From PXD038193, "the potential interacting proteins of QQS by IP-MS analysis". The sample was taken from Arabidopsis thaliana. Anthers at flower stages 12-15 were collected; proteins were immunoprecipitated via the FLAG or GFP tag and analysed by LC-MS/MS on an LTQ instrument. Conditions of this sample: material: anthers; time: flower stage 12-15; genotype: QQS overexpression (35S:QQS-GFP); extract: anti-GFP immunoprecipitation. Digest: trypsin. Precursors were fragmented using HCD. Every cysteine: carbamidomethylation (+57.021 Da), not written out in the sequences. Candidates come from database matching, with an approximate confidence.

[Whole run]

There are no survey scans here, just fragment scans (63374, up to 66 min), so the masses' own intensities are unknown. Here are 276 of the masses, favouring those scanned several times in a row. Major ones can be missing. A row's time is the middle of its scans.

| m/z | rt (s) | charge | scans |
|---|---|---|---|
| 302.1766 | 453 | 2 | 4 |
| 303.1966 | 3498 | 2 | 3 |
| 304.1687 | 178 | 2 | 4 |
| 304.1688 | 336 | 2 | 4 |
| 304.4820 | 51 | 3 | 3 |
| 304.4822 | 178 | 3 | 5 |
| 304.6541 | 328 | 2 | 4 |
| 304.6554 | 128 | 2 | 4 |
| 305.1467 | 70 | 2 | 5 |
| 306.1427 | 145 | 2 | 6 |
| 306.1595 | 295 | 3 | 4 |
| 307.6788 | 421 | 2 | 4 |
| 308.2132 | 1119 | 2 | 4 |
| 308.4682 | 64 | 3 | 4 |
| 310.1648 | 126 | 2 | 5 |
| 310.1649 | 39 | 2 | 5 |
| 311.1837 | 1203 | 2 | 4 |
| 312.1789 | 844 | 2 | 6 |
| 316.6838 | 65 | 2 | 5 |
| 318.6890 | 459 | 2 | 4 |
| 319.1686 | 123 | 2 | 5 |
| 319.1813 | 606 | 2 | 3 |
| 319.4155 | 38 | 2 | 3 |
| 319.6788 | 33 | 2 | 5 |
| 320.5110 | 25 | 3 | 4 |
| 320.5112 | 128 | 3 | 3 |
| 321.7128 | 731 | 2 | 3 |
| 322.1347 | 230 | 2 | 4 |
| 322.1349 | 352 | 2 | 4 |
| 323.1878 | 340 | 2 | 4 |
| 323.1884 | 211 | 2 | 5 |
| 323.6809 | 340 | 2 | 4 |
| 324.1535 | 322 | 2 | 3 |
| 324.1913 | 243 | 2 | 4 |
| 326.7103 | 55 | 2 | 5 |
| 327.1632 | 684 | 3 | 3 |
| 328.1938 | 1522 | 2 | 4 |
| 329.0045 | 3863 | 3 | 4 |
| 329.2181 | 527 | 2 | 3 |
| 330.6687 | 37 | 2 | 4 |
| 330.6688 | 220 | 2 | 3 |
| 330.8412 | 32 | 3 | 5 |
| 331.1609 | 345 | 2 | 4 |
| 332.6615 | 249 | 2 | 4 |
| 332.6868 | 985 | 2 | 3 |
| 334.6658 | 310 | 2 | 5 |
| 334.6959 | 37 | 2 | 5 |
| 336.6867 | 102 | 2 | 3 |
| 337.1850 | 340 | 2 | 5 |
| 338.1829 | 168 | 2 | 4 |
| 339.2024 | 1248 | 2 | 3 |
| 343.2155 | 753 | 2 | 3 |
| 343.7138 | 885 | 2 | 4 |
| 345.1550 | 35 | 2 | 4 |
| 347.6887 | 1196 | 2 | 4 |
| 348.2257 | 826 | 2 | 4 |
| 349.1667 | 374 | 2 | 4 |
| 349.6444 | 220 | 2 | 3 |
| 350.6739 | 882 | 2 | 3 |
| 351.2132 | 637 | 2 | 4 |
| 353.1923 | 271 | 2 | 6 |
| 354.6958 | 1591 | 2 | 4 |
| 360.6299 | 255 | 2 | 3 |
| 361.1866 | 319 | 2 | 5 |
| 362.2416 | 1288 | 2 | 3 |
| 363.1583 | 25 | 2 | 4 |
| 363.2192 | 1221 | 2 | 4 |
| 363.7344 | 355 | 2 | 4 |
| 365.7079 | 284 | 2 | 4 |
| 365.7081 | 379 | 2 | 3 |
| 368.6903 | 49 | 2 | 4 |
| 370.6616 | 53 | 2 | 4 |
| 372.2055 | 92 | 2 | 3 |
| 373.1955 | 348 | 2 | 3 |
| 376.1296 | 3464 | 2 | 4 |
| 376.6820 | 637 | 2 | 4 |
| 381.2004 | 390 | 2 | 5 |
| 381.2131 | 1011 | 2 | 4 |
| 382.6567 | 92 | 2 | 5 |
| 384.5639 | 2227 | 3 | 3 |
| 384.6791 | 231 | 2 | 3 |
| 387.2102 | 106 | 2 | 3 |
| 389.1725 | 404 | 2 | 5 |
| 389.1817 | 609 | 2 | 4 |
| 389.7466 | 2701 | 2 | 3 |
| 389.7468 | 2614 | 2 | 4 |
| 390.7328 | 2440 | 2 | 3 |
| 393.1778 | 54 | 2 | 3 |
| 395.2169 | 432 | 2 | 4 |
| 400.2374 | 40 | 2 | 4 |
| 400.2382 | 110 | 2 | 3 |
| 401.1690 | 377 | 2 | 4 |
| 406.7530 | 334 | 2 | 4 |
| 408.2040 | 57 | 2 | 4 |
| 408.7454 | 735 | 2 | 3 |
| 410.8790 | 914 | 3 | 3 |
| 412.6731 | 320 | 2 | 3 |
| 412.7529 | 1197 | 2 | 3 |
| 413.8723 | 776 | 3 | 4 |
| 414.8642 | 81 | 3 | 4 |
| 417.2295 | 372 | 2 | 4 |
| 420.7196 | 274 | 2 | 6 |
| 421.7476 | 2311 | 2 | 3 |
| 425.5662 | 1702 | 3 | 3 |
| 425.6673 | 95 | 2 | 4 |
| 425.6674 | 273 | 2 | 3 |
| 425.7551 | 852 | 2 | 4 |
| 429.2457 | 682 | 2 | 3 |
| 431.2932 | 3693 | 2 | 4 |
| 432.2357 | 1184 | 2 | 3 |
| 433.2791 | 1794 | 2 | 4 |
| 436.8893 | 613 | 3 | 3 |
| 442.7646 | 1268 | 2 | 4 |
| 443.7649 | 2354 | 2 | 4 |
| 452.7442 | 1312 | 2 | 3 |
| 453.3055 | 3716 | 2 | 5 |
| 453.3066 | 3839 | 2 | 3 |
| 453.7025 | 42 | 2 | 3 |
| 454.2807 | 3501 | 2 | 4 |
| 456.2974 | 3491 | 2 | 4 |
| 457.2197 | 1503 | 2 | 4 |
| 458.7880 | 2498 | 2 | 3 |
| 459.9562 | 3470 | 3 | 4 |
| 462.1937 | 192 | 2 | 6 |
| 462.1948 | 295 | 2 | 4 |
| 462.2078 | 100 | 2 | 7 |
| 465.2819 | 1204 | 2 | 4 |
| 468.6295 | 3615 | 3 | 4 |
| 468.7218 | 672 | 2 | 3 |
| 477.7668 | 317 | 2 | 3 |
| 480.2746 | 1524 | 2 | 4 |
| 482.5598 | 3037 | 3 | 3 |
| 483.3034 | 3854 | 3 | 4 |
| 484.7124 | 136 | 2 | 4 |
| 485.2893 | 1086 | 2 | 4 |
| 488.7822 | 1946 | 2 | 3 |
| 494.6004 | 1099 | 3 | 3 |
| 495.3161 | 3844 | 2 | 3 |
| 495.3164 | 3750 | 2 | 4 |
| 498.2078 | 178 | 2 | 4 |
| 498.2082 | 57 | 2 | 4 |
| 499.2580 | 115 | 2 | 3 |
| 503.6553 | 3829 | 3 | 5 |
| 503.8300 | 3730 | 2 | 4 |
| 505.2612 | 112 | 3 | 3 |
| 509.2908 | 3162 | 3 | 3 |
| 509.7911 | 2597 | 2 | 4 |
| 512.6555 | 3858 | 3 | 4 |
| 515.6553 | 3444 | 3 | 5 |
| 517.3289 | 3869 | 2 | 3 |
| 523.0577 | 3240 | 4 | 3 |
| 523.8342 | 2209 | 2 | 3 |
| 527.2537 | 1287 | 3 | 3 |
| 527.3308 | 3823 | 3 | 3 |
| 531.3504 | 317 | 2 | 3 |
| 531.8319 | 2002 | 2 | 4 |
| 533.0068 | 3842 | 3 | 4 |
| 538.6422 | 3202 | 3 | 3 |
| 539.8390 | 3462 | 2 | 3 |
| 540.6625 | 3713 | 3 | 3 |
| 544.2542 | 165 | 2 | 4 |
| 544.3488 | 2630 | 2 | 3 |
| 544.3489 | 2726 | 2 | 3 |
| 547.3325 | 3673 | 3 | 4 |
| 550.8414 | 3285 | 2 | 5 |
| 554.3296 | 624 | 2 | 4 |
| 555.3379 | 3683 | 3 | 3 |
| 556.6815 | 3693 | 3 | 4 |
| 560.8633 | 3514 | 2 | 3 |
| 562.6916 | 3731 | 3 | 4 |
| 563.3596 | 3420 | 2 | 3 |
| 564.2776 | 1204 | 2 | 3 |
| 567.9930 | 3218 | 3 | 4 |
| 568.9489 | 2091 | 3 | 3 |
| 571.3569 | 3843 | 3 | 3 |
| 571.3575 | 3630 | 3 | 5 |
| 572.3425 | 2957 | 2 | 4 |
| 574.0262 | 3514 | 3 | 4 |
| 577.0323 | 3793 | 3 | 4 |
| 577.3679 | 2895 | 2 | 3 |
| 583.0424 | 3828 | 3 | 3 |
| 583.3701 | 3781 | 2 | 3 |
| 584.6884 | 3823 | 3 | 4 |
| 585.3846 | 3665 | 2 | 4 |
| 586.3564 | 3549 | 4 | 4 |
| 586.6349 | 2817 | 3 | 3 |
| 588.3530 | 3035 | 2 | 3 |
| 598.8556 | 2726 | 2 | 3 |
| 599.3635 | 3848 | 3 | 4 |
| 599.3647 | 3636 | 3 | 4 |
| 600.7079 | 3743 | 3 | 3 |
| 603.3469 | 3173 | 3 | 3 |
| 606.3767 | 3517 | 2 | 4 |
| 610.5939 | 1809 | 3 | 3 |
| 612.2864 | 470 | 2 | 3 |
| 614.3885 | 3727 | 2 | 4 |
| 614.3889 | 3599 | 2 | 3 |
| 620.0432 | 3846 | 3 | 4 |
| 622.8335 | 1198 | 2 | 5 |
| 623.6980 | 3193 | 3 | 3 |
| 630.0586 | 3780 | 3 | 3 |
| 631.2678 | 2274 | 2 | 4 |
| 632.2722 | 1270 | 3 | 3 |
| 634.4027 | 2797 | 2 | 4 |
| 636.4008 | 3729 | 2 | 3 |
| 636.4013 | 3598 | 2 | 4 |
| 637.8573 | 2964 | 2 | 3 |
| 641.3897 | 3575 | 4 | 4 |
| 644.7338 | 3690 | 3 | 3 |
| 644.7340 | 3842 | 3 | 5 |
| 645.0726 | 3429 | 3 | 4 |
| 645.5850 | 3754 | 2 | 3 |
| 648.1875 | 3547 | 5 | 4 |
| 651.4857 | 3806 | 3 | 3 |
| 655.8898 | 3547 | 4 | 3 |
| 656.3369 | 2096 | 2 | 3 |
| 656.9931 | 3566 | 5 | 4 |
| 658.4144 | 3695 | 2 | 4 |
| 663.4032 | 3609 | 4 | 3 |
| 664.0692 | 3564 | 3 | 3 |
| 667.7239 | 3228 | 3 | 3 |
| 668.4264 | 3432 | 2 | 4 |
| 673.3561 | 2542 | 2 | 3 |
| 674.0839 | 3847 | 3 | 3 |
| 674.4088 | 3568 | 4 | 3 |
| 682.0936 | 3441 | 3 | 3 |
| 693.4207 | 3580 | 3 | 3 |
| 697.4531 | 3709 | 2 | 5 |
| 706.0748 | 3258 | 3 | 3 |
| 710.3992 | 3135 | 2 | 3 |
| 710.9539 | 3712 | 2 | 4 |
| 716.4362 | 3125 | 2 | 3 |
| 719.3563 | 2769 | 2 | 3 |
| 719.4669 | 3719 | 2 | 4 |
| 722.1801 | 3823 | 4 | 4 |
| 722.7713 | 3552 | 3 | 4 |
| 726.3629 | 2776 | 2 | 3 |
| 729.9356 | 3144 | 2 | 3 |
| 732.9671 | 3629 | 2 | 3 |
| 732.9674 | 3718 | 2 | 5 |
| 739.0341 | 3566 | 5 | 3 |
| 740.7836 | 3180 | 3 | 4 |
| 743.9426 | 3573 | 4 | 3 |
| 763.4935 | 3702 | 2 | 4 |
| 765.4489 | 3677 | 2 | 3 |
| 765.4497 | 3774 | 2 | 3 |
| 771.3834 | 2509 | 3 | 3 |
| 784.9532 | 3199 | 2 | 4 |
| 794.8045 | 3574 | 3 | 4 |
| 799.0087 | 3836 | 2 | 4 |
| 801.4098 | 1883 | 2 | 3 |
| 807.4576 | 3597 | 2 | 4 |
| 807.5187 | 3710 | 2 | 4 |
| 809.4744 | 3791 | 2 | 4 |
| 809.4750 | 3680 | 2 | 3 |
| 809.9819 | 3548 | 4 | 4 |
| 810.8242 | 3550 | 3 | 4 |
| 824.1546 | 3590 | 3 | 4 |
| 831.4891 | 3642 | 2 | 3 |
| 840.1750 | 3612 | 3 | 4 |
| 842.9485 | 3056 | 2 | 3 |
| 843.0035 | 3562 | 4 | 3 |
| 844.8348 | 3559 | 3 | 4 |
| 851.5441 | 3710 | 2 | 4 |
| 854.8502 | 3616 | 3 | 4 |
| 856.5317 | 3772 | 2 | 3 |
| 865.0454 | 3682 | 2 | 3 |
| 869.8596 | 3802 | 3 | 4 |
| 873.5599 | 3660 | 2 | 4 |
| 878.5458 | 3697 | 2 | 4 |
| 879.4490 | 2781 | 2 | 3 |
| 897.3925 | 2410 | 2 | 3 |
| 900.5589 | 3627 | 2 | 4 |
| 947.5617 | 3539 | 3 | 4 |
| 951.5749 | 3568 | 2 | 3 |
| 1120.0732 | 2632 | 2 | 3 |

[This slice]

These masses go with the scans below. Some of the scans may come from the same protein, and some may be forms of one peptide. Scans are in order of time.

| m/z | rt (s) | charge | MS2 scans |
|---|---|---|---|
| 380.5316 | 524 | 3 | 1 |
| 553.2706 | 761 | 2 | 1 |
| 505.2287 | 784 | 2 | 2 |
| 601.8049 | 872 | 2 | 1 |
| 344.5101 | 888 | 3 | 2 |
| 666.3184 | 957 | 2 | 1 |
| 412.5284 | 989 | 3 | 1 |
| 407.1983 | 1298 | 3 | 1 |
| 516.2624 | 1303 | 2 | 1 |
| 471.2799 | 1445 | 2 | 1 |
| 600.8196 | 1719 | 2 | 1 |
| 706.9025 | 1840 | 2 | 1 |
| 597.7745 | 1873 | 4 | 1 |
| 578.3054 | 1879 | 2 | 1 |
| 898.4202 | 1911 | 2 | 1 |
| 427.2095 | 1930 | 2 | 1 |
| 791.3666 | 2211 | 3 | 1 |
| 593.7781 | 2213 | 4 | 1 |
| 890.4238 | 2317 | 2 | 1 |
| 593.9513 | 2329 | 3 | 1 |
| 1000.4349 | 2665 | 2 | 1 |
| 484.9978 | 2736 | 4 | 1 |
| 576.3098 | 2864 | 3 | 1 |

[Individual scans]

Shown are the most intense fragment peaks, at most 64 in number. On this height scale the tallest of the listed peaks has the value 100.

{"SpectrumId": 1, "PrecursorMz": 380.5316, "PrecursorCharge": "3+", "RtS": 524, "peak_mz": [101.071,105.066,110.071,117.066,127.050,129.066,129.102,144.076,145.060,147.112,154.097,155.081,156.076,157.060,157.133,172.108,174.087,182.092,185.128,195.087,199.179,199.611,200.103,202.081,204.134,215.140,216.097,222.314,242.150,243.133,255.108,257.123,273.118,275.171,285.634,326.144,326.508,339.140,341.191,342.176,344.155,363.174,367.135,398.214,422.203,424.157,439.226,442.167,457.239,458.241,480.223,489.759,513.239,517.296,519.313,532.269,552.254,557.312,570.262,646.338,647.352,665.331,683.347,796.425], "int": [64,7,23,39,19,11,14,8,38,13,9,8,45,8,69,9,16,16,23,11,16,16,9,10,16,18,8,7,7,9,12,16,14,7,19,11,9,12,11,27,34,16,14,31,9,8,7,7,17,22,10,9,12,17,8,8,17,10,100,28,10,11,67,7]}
Matches:
- GSQAILGDGHGK [secure, 99%]
Protein: Myrosinase-binding protein 2 (MBP2, Q9M5W9) (or a close relative)
Marked peaks:
  101.071 Imm-Q
  110.071 Imm-H
  117.066 a2
  127.050 b2-H2O
  129.102 y1-H2O
  145.060 b2
  147.112 y1
  157.133 internal AI-CO
  172.108 internal QA-CO
  185.128 internal AI
  195.087 internal GH
  199.611 y4++
  200.103 internal QA
  204.134 y2
  216.097 internal SQ
  255.108 b3-H2O
  257.123 y5++
  273.118 b3
  285.634 y6++
  326.144 b4-H2O
  341.191 y3
  342.176 y7++
  344.155 b4
  367.135 internal GDGH
  398.214 y4
  439.226 b5-H2O
  457.239 b5
  513.239 y5
  552.254 y6-H2O
  570.262 y6
  665.331 y7-H2O
  683.347 y7
  796.425 y8

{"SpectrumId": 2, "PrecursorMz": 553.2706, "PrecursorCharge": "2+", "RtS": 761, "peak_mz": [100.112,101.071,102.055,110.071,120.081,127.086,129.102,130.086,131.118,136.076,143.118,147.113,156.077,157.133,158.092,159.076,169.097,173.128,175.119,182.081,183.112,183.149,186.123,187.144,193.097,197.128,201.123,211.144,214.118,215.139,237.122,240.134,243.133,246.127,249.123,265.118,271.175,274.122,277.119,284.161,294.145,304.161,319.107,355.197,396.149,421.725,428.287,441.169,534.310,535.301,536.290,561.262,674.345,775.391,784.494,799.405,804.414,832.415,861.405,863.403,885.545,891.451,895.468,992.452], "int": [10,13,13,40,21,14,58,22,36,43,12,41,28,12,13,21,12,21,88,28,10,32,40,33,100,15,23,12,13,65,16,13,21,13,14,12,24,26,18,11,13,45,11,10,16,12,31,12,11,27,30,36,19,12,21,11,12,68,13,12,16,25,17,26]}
Matches:
- ICGTIAADER [secure, 99%]
Protein: Stearoyl-[acyl-carrier-protein] 9-desaturase 1, chloroplastic (S-ACP-DES1, Q9LF04) (or a close relative)
Marked peaks:
  102.055 Imm-E
  158.092 y1-NH3
  175.119 y1
  246.127 a2
  274.122 b2
  304.161 y2
  319.107 internal CGT
  561.262 y5
  674.345 y6
  775.391 y7
  832.415 y8
  992.452 y9

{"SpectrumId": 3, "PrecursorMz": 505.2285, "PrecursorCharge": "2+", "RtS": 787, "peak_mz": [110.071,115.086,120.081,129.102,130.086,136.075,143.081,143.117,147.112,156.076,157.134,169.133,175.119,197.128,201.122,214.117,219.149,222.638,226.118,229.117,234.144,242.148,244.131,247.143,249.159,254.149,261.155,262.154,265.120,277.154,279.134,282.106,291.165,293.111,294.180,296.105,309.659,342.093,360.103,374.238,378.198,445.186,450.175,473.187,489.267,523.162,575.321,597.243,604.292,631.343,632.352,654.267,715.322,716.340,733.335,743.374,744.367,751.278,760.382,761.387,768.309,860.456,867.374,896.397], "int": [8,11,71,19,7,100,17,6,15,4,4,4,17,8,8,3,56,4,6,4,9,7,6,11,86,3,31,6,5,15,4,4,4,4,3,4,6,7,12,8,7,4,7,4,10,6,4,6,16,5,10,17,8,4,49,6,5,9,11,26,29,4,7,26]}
Matches:
- AAVNGFCDR [secure, 99%]
Protein: ATP synthase subunit alpha, mitochondrial (ATPA, P92549)
Marked peaks:
  115.086 a2
  120.081 Imm-F
  143.081 b2
  175.119 y1
  242.148 b3
  450.175 y3
  597.243 y4
  654.267 y5
  751.278 y6-NH3
  768.309 y6
  867.374 y7

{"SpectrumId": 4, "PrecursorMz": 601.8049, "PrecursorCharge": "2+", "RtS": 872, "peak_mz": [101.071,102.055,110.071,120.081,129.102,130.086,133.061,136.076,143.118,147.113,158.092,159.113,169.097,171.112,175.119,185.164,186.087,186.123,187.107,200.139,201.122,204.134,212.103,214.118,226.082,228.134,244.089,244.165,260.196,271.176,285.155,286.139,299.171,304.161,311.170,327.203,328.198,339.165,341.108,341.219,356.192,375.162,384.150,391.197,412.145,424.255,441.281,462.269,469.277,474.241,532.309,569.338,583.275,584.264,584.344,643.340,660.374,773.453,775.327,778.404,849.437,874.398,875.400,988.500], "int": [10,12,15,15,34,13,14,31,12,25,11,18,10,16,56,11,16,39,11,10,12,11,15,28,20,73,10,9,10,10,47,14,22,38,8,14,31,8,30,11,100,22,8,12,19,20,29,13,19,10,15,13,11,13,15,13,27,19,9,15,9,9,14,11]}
Matches:
- ENDAIQNASLK [secure, 99%]
Protein: Small RNA 2'-O-methyltransferase (HEN1, Q9C5Q8)
Marked peaks:
  101.071 Imm-Q
  102.055 a1
  129.102 y1-H2O
  130.086 y1-NH3
  147.113 y1
  226.082 b2-H2O
  244.089 b2
  260.196 y2
  341.108 b3-H2O
  412.145 b4-H2O
  532.309 y5
  643.340 y6-NH3
  660.374 y6
  773.453 y7

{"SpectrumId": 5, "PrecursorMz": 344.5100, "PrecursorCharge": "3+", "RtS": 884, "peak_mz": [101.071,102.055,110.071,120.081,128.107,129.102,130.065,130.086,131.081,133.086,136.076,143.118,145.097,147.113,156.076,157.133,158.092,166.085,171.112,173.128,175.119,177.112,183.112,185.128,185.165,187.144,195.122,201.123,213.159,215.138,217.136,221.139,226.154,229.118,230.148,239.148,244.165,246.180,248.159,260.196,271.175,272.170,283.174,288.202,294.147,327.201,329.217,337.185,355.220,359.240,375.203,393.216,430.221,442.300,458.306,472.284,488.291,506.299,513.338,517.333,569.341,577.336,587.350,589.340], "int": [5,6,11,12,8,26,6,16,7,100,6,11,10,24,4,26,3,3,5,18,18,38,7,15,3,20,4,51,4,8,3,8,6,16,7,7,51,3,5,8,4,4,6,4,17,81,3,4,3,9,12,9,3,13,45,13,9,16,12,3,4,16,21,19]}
Matches:
- TAGEHFELK [favoured, 70%]
- something else [outside chance, 30%]
Protein: Myrosinase-binding protein 2 (MBP2, Q9M5W9) (or a close relative), if the peptide is right
Marked peaks:
  102.055 Imm-E
  110.071 Imm-H
  120.081 Imm-F
  129.102 y1-H2O
  130.086 y1-NH3
  145.097 a2
  147.113 y1
  195.122 y3++
  260.196 y2
  337.185 y5++
  430.221 y7++

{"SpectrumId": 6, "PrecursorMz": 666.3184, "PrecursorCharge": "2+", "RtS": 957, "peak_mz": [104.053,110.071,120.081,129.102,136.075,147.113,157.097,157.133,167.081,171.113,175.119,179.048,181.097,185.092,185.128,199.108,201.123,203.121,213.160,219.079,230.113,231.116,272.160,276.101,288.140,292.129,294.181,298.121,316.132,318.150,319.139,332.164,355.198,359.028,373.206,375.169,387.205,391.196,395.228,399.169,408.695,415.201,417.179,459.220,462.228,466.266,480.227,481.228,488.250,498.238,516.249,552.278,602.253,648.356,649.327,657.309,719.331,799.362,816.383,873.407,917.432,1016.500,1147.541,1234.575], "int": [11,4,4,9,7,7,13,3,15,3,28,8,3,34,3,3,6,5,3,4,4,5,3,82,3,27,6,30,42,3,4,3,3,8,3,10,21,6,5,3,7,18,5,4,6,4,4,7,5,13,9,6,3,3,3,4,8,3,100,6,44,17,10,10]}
Matches:
- PSMVTPGAEATDR [secure, 99%]
Protein: Fructose-bisphosphate aldolase 1, chloroplastic (FBA1, Q9SJU4)
Marked peaks:
  104.053 Imm-M
  157.097 a2
  167.081 b2-H2O
  171.113 internal TP-CO
  175.119 y1
  181.097 internal TP-H2O
  185.092 b2
  199.108 internal TP
  201.123 internal VT
  203.121 internal MV-CO
  219.079 internal SM
  231.116 internal MV
  288.140 a3
  298.121 b3-H2O
  316.132 b3
  318.150 internal SMV
  332.164 internal MVT
  355.198 internal VTPG
  387.205 a4
  391.196 y3
  408.695 y8++
  415.201 b4
  459.220 y9++
  462.228 y4
  488.250 a5
  498.238 b5-H2O
  516.249 b5
  657.309 parent-H2O++
  719.331 y7
  799.362 y8-NH3
  816.383 y8
  917.432 y9
  1016.500 y10
  1147.541 y11
  1234.575 y12

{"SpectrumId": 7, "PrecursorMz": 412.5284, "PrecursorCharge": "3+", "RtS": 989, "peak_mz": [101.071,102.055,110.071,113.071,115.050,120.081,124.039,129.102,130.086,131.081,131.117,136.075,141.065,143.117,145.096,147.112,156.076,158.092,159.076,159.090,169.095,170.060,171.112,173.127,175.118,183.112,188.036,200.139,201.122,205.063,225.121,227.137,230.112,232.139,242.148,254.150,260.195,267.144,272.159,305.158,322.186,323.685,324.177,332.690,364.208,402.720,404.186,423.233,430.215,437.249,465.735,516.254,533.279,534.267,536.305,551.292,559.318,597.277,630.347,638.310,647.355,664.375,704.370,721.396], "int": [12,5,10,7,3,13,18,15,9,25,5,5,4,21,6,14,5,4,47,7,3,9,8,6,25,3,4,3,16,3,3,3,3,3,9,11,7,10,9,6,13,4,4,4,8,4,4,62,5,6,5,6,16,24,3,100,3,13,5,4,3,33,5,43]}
Matches:
- GM[Oxidation]TAGEHFELK [probable, 85%]
- something else [outside chance, 15%]
Protein: Myrosinase-binding protein 2 (MBP2, Q9M5W9) (or a close relative)
Marked peaks:
  102.055 Imm-E
  110.071 Imm-H
  120.081 Imm-F
  129.102 y1-H2O
  130.086 y1-NH3
  141.065 b2-CH4SO
  147.112 y1
  205.063 b2
  260.195 y2
  430.215 y7++
  465.735 y8++
  516.254 y9++
  536.305 y4

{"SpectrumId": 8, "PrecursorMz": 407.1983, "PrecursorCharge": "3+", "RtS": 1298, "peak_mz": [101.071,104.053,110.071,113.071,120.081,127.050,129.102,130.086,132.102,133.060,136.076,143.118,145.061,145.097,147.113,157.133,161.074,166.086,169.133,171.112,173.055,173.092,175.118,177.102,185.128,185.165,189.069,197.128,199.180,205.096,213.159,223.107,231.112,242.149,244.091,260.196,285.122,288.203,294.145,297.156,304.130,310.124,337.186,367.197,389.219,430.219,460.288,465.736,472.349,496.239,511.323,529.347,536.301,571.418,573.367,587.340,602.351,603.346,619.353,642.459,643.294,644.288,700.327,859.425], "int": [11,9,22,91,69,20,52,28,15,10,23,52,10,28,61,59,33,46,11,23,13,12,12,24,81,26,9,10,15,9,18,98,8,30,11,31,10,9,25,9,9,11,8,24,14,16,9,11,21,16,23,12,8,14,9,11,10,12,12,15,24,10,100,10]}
Relative to scan 7, the neutral mass is about 15.99 Da lighter. The peaks in common include that scan's y1, y2, y4, y7++ and y8++. Moved by the same mass: scan 7's b2 to 189.069.
Matches:
- GMTAGEHFELK [probable, 95%]
Protein: Myrosinase-binding protein 2 (MBP2, Q9M5W9) (or a close relative)
Marked peaks:
  104.053 Imm-M
  110.071 Imm-H
  120.081 Imm-F
  129.102 y1-H2O
  130.086 y1-NH3
  147.113 y1
  161.074 a2
  189.069 b2
  260.196 y2
  304.130 internal MTA
  337.186 y5++
  430.219 y7++
  465.736 y8++
  536.301 y4
  859.425 y7

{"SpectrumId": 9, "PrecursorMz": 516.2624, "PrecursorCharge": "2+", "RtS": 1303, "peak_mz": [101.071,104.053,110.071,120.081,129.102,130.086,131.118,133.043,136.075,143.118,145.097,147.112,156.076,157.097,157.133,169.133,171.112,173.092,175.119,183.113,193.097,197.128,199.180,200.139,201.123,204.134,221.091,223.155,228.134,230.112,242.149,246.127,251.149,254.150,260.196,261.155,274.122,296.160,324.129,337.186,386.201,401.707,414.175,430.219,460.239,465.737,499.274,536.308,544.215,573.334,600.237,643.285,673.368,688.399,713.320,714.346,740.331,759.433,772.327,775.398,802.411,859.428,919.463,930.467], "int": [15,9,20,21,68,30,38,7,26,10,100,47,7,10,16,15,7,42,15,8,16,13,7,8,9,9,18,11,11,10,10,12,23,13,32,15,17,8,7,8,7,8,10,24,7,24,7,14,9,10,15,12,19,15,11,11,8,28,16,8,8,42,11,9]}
Relative to scan 8, the neutral mass is about 188.06 Da lighter. The peaks in common include scan 8's y1, y2, y4, y5++, y7, y7++ and y8++.
Matches:
- TAGEHFELK [secure, 99%]
Protein: Myrosinase-binding protein 2 (MBP2, Q9M5W9) (or a close relative)
Marked peaks:
  110.071 Imm-H
  120.081 Imm-F
  129.102 y1-H2O
  130.086 y1-NH3
  145.097 a2
  147.112 y1
  173.092 b2
  230.112 b3
  260.196 y2
  324.129 internal GEH
  337.186 y5++
  401.707 y6++
  414.175 internal EHF
  430.219 y7++
  465.737 y8++
  536.308 y4
  643.285 b6
  673.368 y5
  772.327 b7
  802.411 y6
  859.428 y7
  930.467 y8

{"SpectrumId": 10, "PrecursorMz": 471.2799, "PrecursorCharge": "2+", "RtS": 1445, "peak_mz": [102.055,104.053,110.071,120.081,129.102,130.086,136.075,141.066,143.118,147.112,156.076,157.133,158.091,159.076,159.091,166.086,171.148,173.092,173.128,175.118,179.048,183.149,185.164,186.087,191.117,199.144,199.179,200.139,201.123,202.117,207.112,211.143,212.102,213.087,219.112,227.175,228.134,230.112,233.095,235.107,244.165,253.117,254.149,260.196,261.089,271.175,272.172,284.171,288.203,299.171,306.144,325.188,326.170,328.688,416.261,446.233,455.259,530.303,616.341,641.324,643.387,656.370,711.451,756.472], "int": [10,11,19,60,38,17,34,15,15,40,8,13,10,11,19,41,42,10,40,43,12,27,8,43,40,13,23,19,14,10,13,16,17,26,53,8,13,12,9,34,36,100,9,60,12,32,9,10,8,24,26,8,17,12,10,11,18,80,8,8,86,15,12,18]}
Matches:
- GGALINQLR [secure, 99%]
Protein: Uncharacterized protein F8M21_160 (F8M21_160, Q9LXF5)
Marked peaks:
  158.091 a3
  175.118 y1
  186.087 b3
  271.175 y2-NH3
  288.203 y2
  299.171 b4
  416.261 y3
  530.303 y4
  643.387 y5
  756.472 y6

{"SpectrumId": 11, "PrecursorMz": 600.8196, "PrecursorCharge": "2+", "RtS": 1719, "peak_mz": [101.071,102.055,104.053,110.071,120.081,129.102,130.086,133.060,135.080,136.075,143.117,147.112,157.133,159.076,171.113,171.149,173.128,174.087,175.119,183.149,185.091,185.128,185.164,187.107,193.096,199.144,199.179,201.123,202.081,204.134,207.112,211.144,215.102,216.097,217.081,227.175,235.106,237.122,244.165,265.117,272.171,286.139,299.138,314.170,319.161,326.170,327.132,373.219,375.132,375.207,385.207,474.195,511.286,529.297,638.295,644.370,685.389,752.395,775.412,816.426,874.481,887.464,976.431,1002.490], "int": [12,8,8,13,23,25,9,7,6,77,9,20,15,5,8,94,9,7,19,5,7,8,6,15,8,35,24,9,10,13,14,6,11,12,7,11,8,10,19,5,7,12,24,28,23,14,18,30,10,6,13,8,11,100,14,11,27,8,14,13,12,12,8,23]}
Matches:
- VVDAMGVPIDGK [secure, 99%]
Protein: ATP synthase subunit alpha, mitochondrial (ATPA, P92549)
Marked peaks:
  104.053 Imm-M
  129.102 y1-H2O
  130.086 y1-NH3
  147.112 y1
  171.149 a2
  183.149 internal PI-CO
  187.107 y2-NH3
  199.144 b2
  204.134 y2
  211.144 internal PI
  215.102 internal VD
  286.139 internal VDA
  314.170 b3
  319.161 y3
  326.170 internal PID
  375.132 internal DAMG
  385.207 b4
  511.286 y5-H2O
  529.297 y5
  685.389 y7
  816.426 y8
  887.464 y9
  1002.490 y10

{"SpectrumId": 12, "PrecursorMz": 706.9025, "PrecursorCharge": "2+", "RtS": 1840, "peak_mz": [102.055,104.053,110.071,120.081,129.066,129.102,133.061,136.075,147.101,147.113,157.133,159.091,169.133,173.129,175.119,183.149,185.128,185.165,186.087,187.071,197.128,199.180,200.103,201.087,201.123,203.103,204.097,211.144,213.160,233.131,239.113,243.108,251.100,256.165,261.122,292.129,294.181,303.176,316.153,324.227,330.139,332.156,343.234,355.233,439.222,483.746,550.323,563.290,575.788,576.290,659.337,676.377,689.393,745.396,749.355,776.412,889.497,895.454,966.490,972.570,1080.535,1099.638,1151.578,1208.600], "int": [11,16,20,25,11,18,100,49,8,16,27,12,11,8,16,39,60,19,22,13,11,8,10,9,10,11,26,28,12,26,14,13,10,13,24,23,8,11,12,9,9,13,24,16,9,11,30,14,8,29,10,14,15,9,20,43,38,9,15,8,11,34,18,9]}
Matches:
- LAEPILSSSTAPVK [secure, 99%]
Protein: Small RNA 2'-O-methyltransferase (HEN1, Q9C5Q8)
Marked peaks:
  102.055 Imm-E
  129.102 y1-H2O
  147.113 y1
  157.133 a2
  185.128 b2
  324.227 internal PIL
  343.234 y3
  550.323 y11++
  776.412 y8
  889.497 y9
  1099.638 y11

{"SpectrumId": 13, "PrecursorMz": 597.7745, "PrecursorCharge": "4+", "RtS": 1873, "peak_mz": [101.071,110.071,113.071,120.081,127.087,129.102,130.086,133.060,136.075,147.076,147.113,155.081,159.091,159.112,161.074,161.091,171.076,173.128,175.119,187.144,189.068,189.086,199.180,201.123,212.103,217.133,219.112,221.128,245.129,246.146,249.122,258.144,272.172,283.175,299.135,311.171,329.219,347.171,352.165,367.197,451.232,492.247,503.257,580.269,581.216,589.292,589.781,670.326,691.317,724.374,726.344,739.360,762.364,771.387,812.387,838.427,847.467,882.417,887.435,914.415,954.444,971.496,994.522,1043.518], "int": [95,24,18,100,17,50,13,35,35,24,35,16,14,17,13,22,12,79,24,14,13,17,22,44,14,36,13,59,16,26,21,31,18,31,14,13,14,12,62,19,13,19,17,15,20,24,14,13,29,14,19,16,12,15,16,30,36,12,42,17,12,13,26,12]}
Matches:
- TSQPFGM[Oxidation]TAGEHFELKEDGYK [probable, 90%]
Protein: Myrosinase-binding protein 2 (MBP2, Q9M5W9) (or a close relative)
Marked peaks:
  101.071 Imm-Q
  110.071 Imm-H
  120.081 Imm-F
  129.102 y1-H2O
  130.086 y1-NH3
  136.075 Imm-Y
  147.076 y2-NH3++
  147.113 y1
  161.091 a2
  171.076 b2-H2O
  189.086 b2
  299.135 b3-H2O
  367.197 y3
  691.317 y18+++
  726.344 y12++
  739.360 y6
  812.387 y14++
  882.417 y16-CH4SO++
  914.415 y16++

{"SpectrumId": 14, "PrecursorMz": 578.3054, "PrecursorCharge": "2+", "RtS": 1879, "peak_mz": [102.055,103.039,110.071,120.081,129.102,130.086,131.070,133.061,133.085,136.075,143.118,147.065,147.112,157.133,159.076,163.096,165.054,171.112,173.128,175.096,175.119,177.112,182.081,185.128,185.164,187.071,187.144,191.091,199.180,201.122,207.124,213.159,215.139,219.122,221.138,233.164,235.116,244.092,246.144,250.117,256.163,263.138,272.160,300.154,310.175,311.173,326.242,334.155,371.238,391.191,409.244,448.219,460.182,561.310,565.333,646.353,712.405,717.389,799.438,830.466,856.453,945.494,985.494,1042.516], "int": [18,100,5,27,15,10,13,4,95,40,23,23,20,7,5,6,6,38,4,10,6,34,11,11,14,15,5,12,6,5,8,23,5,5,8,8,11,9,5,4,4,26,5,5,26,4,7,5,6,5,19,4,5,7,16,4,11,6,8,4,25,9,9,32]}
Matches:
- LGEGSFGVVYK [secure, 99%]
Protein: Serine/threonine-protein kinase STN7, chloroplastic (STN7, Q9S713)
Marked peaks:
  102.055 Imm-E
  120.081 Imm-F
  129.102 y1-H2O
  130.086 y1-NH3
  136.075 Imm-Y
  143.118 a2
  147.112 y1
  171.112 b2
  244.092 internal GEG
  256.163 internal GVV
  272.160 a3
  300.154 b3
  310.175 y2
  409.244 y3
  565.333 y5
  712.405 y6
  799.438 y7
  856.453 y8
  985.494 y9
  1042.516 y10

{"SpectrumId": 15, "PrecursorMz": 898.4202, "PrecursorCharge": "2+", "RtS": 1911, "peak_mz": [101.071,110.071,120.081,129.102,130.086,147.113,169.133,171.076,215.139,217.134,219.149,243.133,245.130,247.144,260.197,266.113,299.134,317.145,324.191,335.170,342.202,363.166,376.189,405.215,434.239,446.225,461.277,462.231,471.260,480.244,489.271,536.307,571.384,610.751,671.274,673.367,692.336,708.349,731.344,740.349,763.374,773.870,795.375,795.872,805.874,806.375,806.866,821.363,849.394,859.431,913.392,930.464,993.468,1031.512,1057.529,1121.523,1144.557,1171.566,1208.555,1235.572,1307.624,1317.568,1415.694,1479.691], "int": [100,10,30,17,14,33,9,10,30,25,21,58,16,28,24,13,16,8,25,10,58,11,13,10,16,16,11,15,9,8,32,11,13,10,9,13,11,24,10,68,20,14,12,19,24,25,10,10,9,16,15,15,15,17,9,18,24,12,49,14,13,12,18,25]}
Compared with scan 7, this peptide measures about 560.26 Da heavier. Shared peaks include that scan's y1, y2 and y4.
Matches:
- TSQPFGM[Oxidation]TAGEHFELK [secure, 99%]
Protein: Myrosinase-binding protein 2 (MBP2, Q9M5W9) (or a close relative)
Marked peaks:
  101.071 Imm-Q
  110.071 Imm-H
  120.081 Imm-F
  129.102 y1-H2O
  130.086 y1-NH3
  147.113 y1
  171.076 b2-H2O
  260.197 y2
  299.134 b3-H2O
  317.145 b3
  536.307 y4
  673.367 y5
  708.349 y13-CH4SO++
  731.344 y13-H2O++
  740.349 y13++
  795.375 y14-H2O++
  795.872 y14-NH3++
  859.431 y7
  930.464 y8
  1031.512 y9
  1171.566 y11-CH4SO
  1235.572 y11
  1415.694 y13-CH4SO
  1479.691 y13

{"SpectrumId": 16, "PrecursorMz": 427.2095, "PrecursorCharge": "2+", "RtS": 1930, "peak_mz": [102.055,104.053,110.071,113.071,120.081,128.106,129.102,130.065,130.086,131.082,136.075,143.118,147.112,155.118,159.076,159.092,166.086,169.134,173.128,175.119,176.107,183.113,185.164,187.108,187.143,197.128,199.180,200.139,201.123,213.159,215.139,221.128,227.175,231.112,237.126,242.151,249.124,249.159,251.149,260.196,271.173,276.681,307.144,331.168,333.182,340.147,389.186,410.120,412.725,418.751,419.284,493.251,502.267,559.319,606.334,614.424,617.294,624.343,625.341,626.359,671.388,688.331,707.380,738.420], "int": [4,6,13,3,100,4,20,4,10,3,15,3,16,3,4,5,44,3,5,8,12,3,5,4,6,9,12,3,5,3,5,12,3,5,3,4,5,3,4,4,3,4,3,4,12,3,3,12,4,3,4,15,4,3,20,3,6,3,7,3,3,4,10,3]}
Matches:
- KMELDAF [probable, 85%]
- something else [outside chance, 15%]
Protein: ATP synthase subunit alpha, mitochondrial (ATPA, P92549)
Marked peaks:
  102.055 Imm-E
  104.053 Imm-M
  120.081 Imm-F
  166.086 y1
  237.126 y2
  389.186 b3
  502.267 b4
  617.294 b5
  688.331 b6

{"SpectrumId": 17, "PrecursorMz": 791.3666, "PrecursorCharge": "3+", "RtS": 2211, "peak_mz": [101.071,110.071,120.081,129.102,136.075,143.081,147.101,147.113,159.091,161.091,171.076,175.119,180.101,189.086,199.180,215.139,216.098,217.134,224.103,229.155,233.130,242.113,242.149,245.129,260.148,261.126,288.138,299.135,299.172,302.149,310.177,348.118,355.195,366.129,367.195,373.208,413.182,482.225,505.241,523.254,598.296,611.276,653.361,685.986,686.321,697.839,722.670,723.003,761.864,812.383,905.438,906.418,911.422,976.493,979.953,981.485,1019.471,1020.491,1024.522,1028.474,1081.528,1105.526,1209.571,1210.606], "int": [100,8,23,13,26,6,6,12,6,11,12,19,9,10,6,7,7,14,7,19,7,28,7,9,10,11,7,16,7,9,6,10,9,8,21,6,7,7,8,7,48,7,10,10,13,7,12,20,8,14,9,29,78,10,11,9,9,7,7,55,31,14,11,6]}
Relative to scan 13, this peptide measures about 15.99 Da lighter. The peaks in common include scan 13's b2, y1, y3 and y14++. Moved by the same mass, divided by the ion's charge: scan 13's y16++ to 906.418, y18+++ to 685.986.
Matches:
- TSQPFGMTAGEHFELKEDGYK [secure, 99%]
Protein: Myrosinase-binding protein 2 (MBP2, Q9M5W9) (or a close relative)
Marked peaks:
  101.071 Imm-Q
  110.071 Imm-H
  120.081 Imm-F
  129.102 y1-H2O
  136.075 Imm-Y
  147.113 y1
  161.091 a2
  171.076 b2-H2O
  189.086 b2
  299.135 b3-H2O
  302.149 internal PFG
  310.177 y2
  367.195 y3
  482.225 y4
  611.276 y5
  685.986 y18+++
  686.321 y18+++ M+1
  697.839 y11++
  761.864 y13++
  812.383 y14++
  906.418 y16++
  979.953 y17++
  981.485 y8
  1019.471 y18-H2O++
  1028.474 y18++

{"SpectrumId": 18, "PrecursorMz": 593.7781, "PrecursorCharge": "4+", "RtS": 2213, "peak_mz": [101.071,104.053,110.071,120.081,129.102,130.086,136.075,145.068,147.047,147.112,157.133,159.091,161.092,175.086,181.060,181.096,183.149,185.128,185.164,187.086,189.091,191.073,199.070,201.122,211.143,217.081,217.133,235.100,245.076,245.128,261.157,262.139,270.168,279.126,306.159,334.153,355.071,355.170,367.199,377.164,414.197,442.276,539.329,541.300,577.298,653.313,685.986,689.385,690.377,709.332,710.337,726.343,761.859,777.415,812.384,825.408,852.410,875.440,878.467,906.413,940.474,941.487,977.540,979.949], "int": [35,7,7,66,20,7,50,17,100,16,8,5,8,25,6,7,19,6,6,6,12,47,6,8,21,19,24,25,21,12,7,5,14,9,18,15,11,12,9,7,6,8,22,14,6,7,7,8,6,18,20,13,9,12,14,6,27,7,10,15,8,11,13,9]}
Same neutral mass as scan 17, at another charge and at about the same time. The peaks in common include scan 17's y1, y3, y13++, y14++, y16++, y17++ and y18+++.
Matches:
- TSQPFGMTAGEHFELKEDGYK [probable, 90%]
Protein: Myrosinase-binding protein 2 (MBP2, Q9M5W9) (or a close relative)
Marked peaks:
  101.071 Imm-Q
  104.053 Imm-M
  110.071 Imm-H
  120.081 Imm-F
  129.102 y1-H2O
  130.086 y1-NH3
  136.075 Imm-Y
  147.112 y1
  161.092 a2
  367.199 y3
  414.197 b4
  685.986 y18+++
  726.343 y12++
  761.859 y13++
  812.384 y14++
  906.413 y16++
  979.949 y17++

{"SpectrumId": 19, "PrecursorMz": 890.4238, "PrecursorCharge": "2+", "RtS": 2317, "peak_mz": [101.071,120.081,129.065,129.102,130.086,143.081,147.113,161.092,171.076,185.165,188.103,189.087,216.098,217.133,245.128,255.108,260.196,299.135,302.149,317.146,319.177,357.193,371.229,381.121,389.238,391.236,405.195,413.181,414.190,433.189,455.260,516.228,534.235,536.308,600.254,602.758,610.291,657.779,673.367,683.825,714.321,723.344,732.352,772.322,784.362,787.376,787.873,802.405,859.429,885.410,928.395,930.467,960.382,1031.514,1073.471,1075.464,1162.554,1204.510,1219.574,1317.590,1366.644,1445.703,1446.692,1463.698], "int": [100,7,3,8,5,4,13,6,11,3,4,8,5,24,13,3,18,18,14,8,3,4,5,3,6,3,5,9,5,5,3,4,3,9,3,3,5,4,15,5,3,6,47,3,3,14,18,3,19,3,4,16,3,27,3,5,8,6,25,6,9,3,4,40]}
Against scan 15, the neutral mass is about 15.99 Da lighter. The peaks in common include scan 15's b3, y1, y2, y4, y5, y7, y8 and y9. Shifted by that mass, divided by the ion's charge: scan 15's y11 to 1219.574, y13 to 1463.698, y13++ to 732.352.
Matches:
- TSQPFGMTAGEHFELK [secure, 99%]
Protein: Myrosinase-binding protein 2 (MBP2, Q9M5W9) (or a close relative)
Marked peaks:
  101.071 Imm-Q
  120.081 Imm-F
  129.065 internal AG
  129.102 y1-H2O
  130.086 y1-NH3
  147.113 y1
  161.092 a2
  171.076 b2-H2O
  188.103 internal SQ-CO
  189.087 b2
  216.098 internal SQ
  217.133 internal PF-CO
  245.128 internal PF
  260.196 y2
  299.135 b3-H2O
  302.149 internal PFG
  317.146 b3
  371.229 y3-H2O
  389.238 y3
  433.189 internal PFGM
  534.235 internal PFGMT
  536.308 y4
  610.291 y11++
  673.367 y5
  683.825 y12++
  723.344 y13-H2O++
  732.352 y13++
  787.376 y14-H2O++
  787.873 y14-NH3++
  802.405 y6
  859.429 y7
  930.467 y8
  1031.514 y9
  1162.554 y10
  1219.574 y11
  1366.644 y12
  1463.698 y13

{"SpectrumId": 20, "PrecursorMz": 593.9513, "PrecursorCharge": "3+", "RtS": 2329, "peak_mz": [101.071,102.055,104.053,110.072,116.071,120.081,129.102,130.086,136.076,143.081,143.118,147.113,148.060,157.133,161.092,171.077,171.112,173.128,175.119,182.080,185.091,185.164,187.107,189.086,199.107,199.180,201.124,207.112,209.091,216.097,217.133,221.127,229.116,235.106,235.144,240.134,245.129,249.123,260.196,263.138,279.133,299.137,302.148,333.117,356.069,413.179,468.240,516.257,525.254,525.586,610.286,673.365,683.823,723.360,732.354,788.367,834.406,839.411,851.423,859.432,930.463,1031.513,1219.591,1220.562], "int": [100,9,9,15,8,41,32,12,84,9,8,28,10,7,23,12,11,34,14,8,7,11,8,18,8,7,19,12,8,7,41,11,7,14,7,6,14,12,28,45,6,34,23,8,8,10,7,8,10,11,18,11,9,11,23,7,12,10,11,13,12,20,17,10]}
Same neutral mass as scan 19, in a different charge state and at about the same time. Recurring here: that scan's y5, y7, y8, y9, y11, y11++, y12++ and y13++.
Matches:
- TSQPFGMTAGEHFELK [secure, 99%]
Protein: Myrosinase-binding protein 2 (MBP2, Q9M5W9) (or a close relative)
Marked peaks:
  101.071 Imm-Q
  102.055 Imm-E
  104.053 Imm-M
  110.072 Imm-H
  120.081 Imm-F
  129.102 y1-H2O
  130.086 y1-NH3
  147.113 y1
  161.092 a2
  171.077 b2-H2O
  189.086 b2
  260.196 y2
  299.137 b3-H2O
  302.148 internal PFG
  516.257 y9++
  610.286 y11++
  673.365 y5
  683.823 y12++
  732.354 y13++
  859.432 y7
  930.463 y8
  1031.513 y9
  1219.591 y11

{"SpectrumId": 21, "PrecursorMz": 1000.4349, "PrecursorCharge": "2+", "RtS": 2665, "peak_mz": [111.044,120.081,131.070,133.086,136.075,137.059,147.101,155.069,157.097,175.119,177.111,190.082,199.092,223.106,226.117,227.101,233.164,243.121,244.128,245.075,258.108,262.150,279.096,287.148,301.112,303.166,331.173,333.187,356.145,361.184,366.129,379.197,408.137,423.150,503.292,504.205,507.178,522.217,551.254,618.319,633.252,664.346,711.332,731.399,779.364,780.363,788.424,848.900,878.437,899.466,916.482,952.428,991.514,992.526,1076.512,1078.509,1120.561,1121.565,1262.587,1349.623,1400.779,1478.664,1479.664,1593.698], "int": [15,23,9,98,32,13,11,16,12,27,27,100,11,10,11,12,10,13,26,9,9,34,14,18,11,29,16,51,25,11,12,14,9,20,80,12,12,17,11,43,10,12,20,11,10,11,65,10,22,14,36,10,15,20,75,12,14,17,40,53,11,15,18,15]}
Matches:
- VGSYDESWCQGLDGLASR [probable, 90%]
Protein: Fructose-bisphosphate aldolase 1, chloroplastic (FBA1, Q9SJU4)
Marked peaks:
  136.075 Imm-Y
  157.097 b2
  175.119 y1
  226.117 b3-H2O
  244.128 b3
  245.075 internal DE
  262.150 y2
  279.096 internal YD
  333.187 y3
  366.129 internal SYD
  408.137 internal YDE
  423.150 internal GSYD
  503.292 y5
  504.205 b5-H2O
  522.217 b5
  618.319 y6
  633.252 b6-H2O
  731.399 y7
  788.424 y8
  916.482 y9
  1076.512 y10
  1262.587 y11
  1349.623 y12
  1478.664 y13
  1479.664 y13 M+1
  1593.698 y14

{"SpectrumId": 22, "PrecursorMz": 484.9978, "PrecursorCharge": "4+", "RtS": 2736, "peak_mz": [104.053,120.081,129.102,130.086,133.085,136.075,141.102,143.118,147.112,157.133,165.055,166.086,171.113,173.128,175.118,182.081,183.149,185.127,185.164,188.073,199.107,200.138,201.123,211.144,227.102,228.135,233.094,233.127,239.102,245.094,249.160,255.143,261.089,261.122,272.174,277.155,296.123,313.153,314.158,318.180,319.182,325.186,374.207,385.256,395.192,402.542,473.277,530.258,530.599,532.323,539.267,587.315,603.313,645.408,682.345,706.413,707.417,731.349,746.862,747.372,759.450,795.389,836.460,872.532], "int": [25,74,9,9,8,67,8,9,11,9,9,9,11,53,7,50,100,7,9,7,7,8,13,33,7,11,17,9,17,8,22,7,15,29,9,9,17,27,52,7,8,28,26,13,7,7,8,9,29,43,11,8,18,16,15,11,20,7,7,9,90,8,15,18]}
Matches: unknown

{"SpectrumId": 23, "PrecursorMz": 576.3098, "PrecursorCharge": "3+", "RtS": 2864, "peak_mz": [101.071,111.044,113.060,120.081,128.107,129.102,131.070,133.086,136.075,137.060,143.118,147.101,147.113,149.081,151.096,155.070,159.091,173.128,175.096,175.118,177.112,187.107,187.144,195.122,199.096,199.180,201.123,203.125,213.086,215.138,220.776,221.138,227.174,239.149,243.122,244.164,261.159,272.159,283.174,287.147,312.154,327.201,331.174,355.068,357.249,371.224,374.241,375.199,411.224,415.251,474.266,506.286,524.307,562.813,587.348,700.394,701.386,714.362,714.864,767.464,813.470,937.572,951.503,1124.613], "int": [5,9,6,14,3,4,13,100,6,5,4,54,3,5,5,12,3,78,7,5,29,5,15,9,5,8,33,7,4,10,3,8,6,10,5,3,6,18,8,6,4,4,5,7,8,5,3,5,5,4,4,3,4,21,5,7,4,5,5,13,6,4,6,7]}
Matches:
- TVVSTDPDVIHQIFR [probable, 90%]
Protein: hypothetical protein (AT9943_LOCUS5836, A0A7G2E9V7)
Marked peaks:
  101.071 Imm-Q
  120.081 Imm-F
  173.128 a2
  175.118 y1
  201.123 b2
  312.154 internal PDV
  562.813 y9++
  700.394 y5
  714.362 y12++
  714.864 y12++ M+1
  813.470 y6
  1124.613 y9

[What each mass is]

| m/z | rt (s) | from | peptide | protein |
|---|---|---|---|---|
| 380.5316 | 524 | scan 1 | GSQAILGDGHGK | MBP2 (or a close relative) |
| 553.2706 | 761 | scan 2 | ICGTIAADER | S-ACP-DES1 (or a close relative) |
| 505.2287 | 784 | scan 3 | AAVNGFCDR | ATPA |
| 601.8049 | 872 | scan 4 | ENDAIQNASLK | HEN1 |
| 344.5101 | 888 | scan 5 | TAGEHFELK (uncertain) | MBP2 (or a close relative), if the peptide is right |
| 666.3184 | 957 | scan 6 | PSMVTPGAEATDR | FBA1 |
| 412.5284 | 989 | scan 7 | GM[Oxidation]TAGEHFELK | MBP2 (or a close relative) |
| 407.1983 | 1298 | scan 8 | GMTAGEHFELK | MBP2 (or a close relative) |
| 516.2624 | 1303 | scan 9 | TAGEHFELK | MBP2 (or a close relative) |
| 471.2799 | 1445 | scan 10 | GGALINQLR | Uncharacterized protein F8M21_160 (Q9LXF5) |
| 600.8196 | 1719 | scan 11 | VVDAMGVPIDGK | ATPA |
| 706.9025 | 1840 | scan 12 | LAEPILSSSTAPVK | HEN1 |
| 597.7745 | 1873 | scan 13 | TSQPFGM[Oxidation]TAGEHFELKEDGYK | MBP2 (or a close relative) |
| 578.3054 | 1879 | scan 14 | LGEGSFGVVYK | STN7 |
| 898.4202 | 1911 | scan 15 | TSQPFGM[Oxidation]TAGEHFELK | MBP2 (or a close relative) |
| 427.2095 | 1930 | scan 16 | KMELDAF | ATPA |
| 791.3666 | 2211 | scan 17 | TSQPFGMTAGEHFELKEDGYK | MBP2 (or a close relative) |
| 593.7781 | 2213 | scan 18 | TSQPFGMTAGEHFELKEDGYK | MBP2 (or a close relative) |
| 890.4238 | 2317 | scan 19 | TSQPFGMTAGEHFELK | MBP2 (or a close relative) |
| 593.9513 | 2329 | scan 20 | TSQPFGMTAGEHFELK | MBP2 (or a close relative) |
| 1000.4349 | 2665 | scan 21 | VGSYDESWCQGLDGLASR | FBA1 |
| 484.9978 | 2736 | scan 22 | unknown | - |
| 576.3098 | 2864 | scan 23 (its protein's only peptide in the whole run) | TVVSTDPDVIHQIFR | hypothetical protein (A0A7G2E9V7) (rests on one peptide) |

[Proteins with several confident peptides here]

- Scans 1, 7, 8, 9, 13, 15, 17, 18, 19 and 20: 5 peptides of Myrosinase-binding protein 2 (MBP2, Q9M5W9). These scans cover residues 546-557 and 604-624 of its 654 residues. Each could also come from a close relative. Scan 5 may belong here too.
- Scans 3, 11 and 16: 3 peptides of ATP synthase subunit alpha, mitochondrial (ATPA, P92549). These scans cover residues 109-120, 450-458 and 492-498 of its 507 residues.
- Scans 4 and 12: 2 peptides of Small RNA 2'-O-methyltransferase (HEN1, Q9C5Q8). These scans cover residues 401-414 and 478-488 of its 942 residues.
- Scans 6 and 21: 2 peptides of Fructose-bisphosphate aldolase 1, chloroplastic (FBA1, Q9SJU4). These scans cover residues 156-173 and 269-281 of its 399 residues.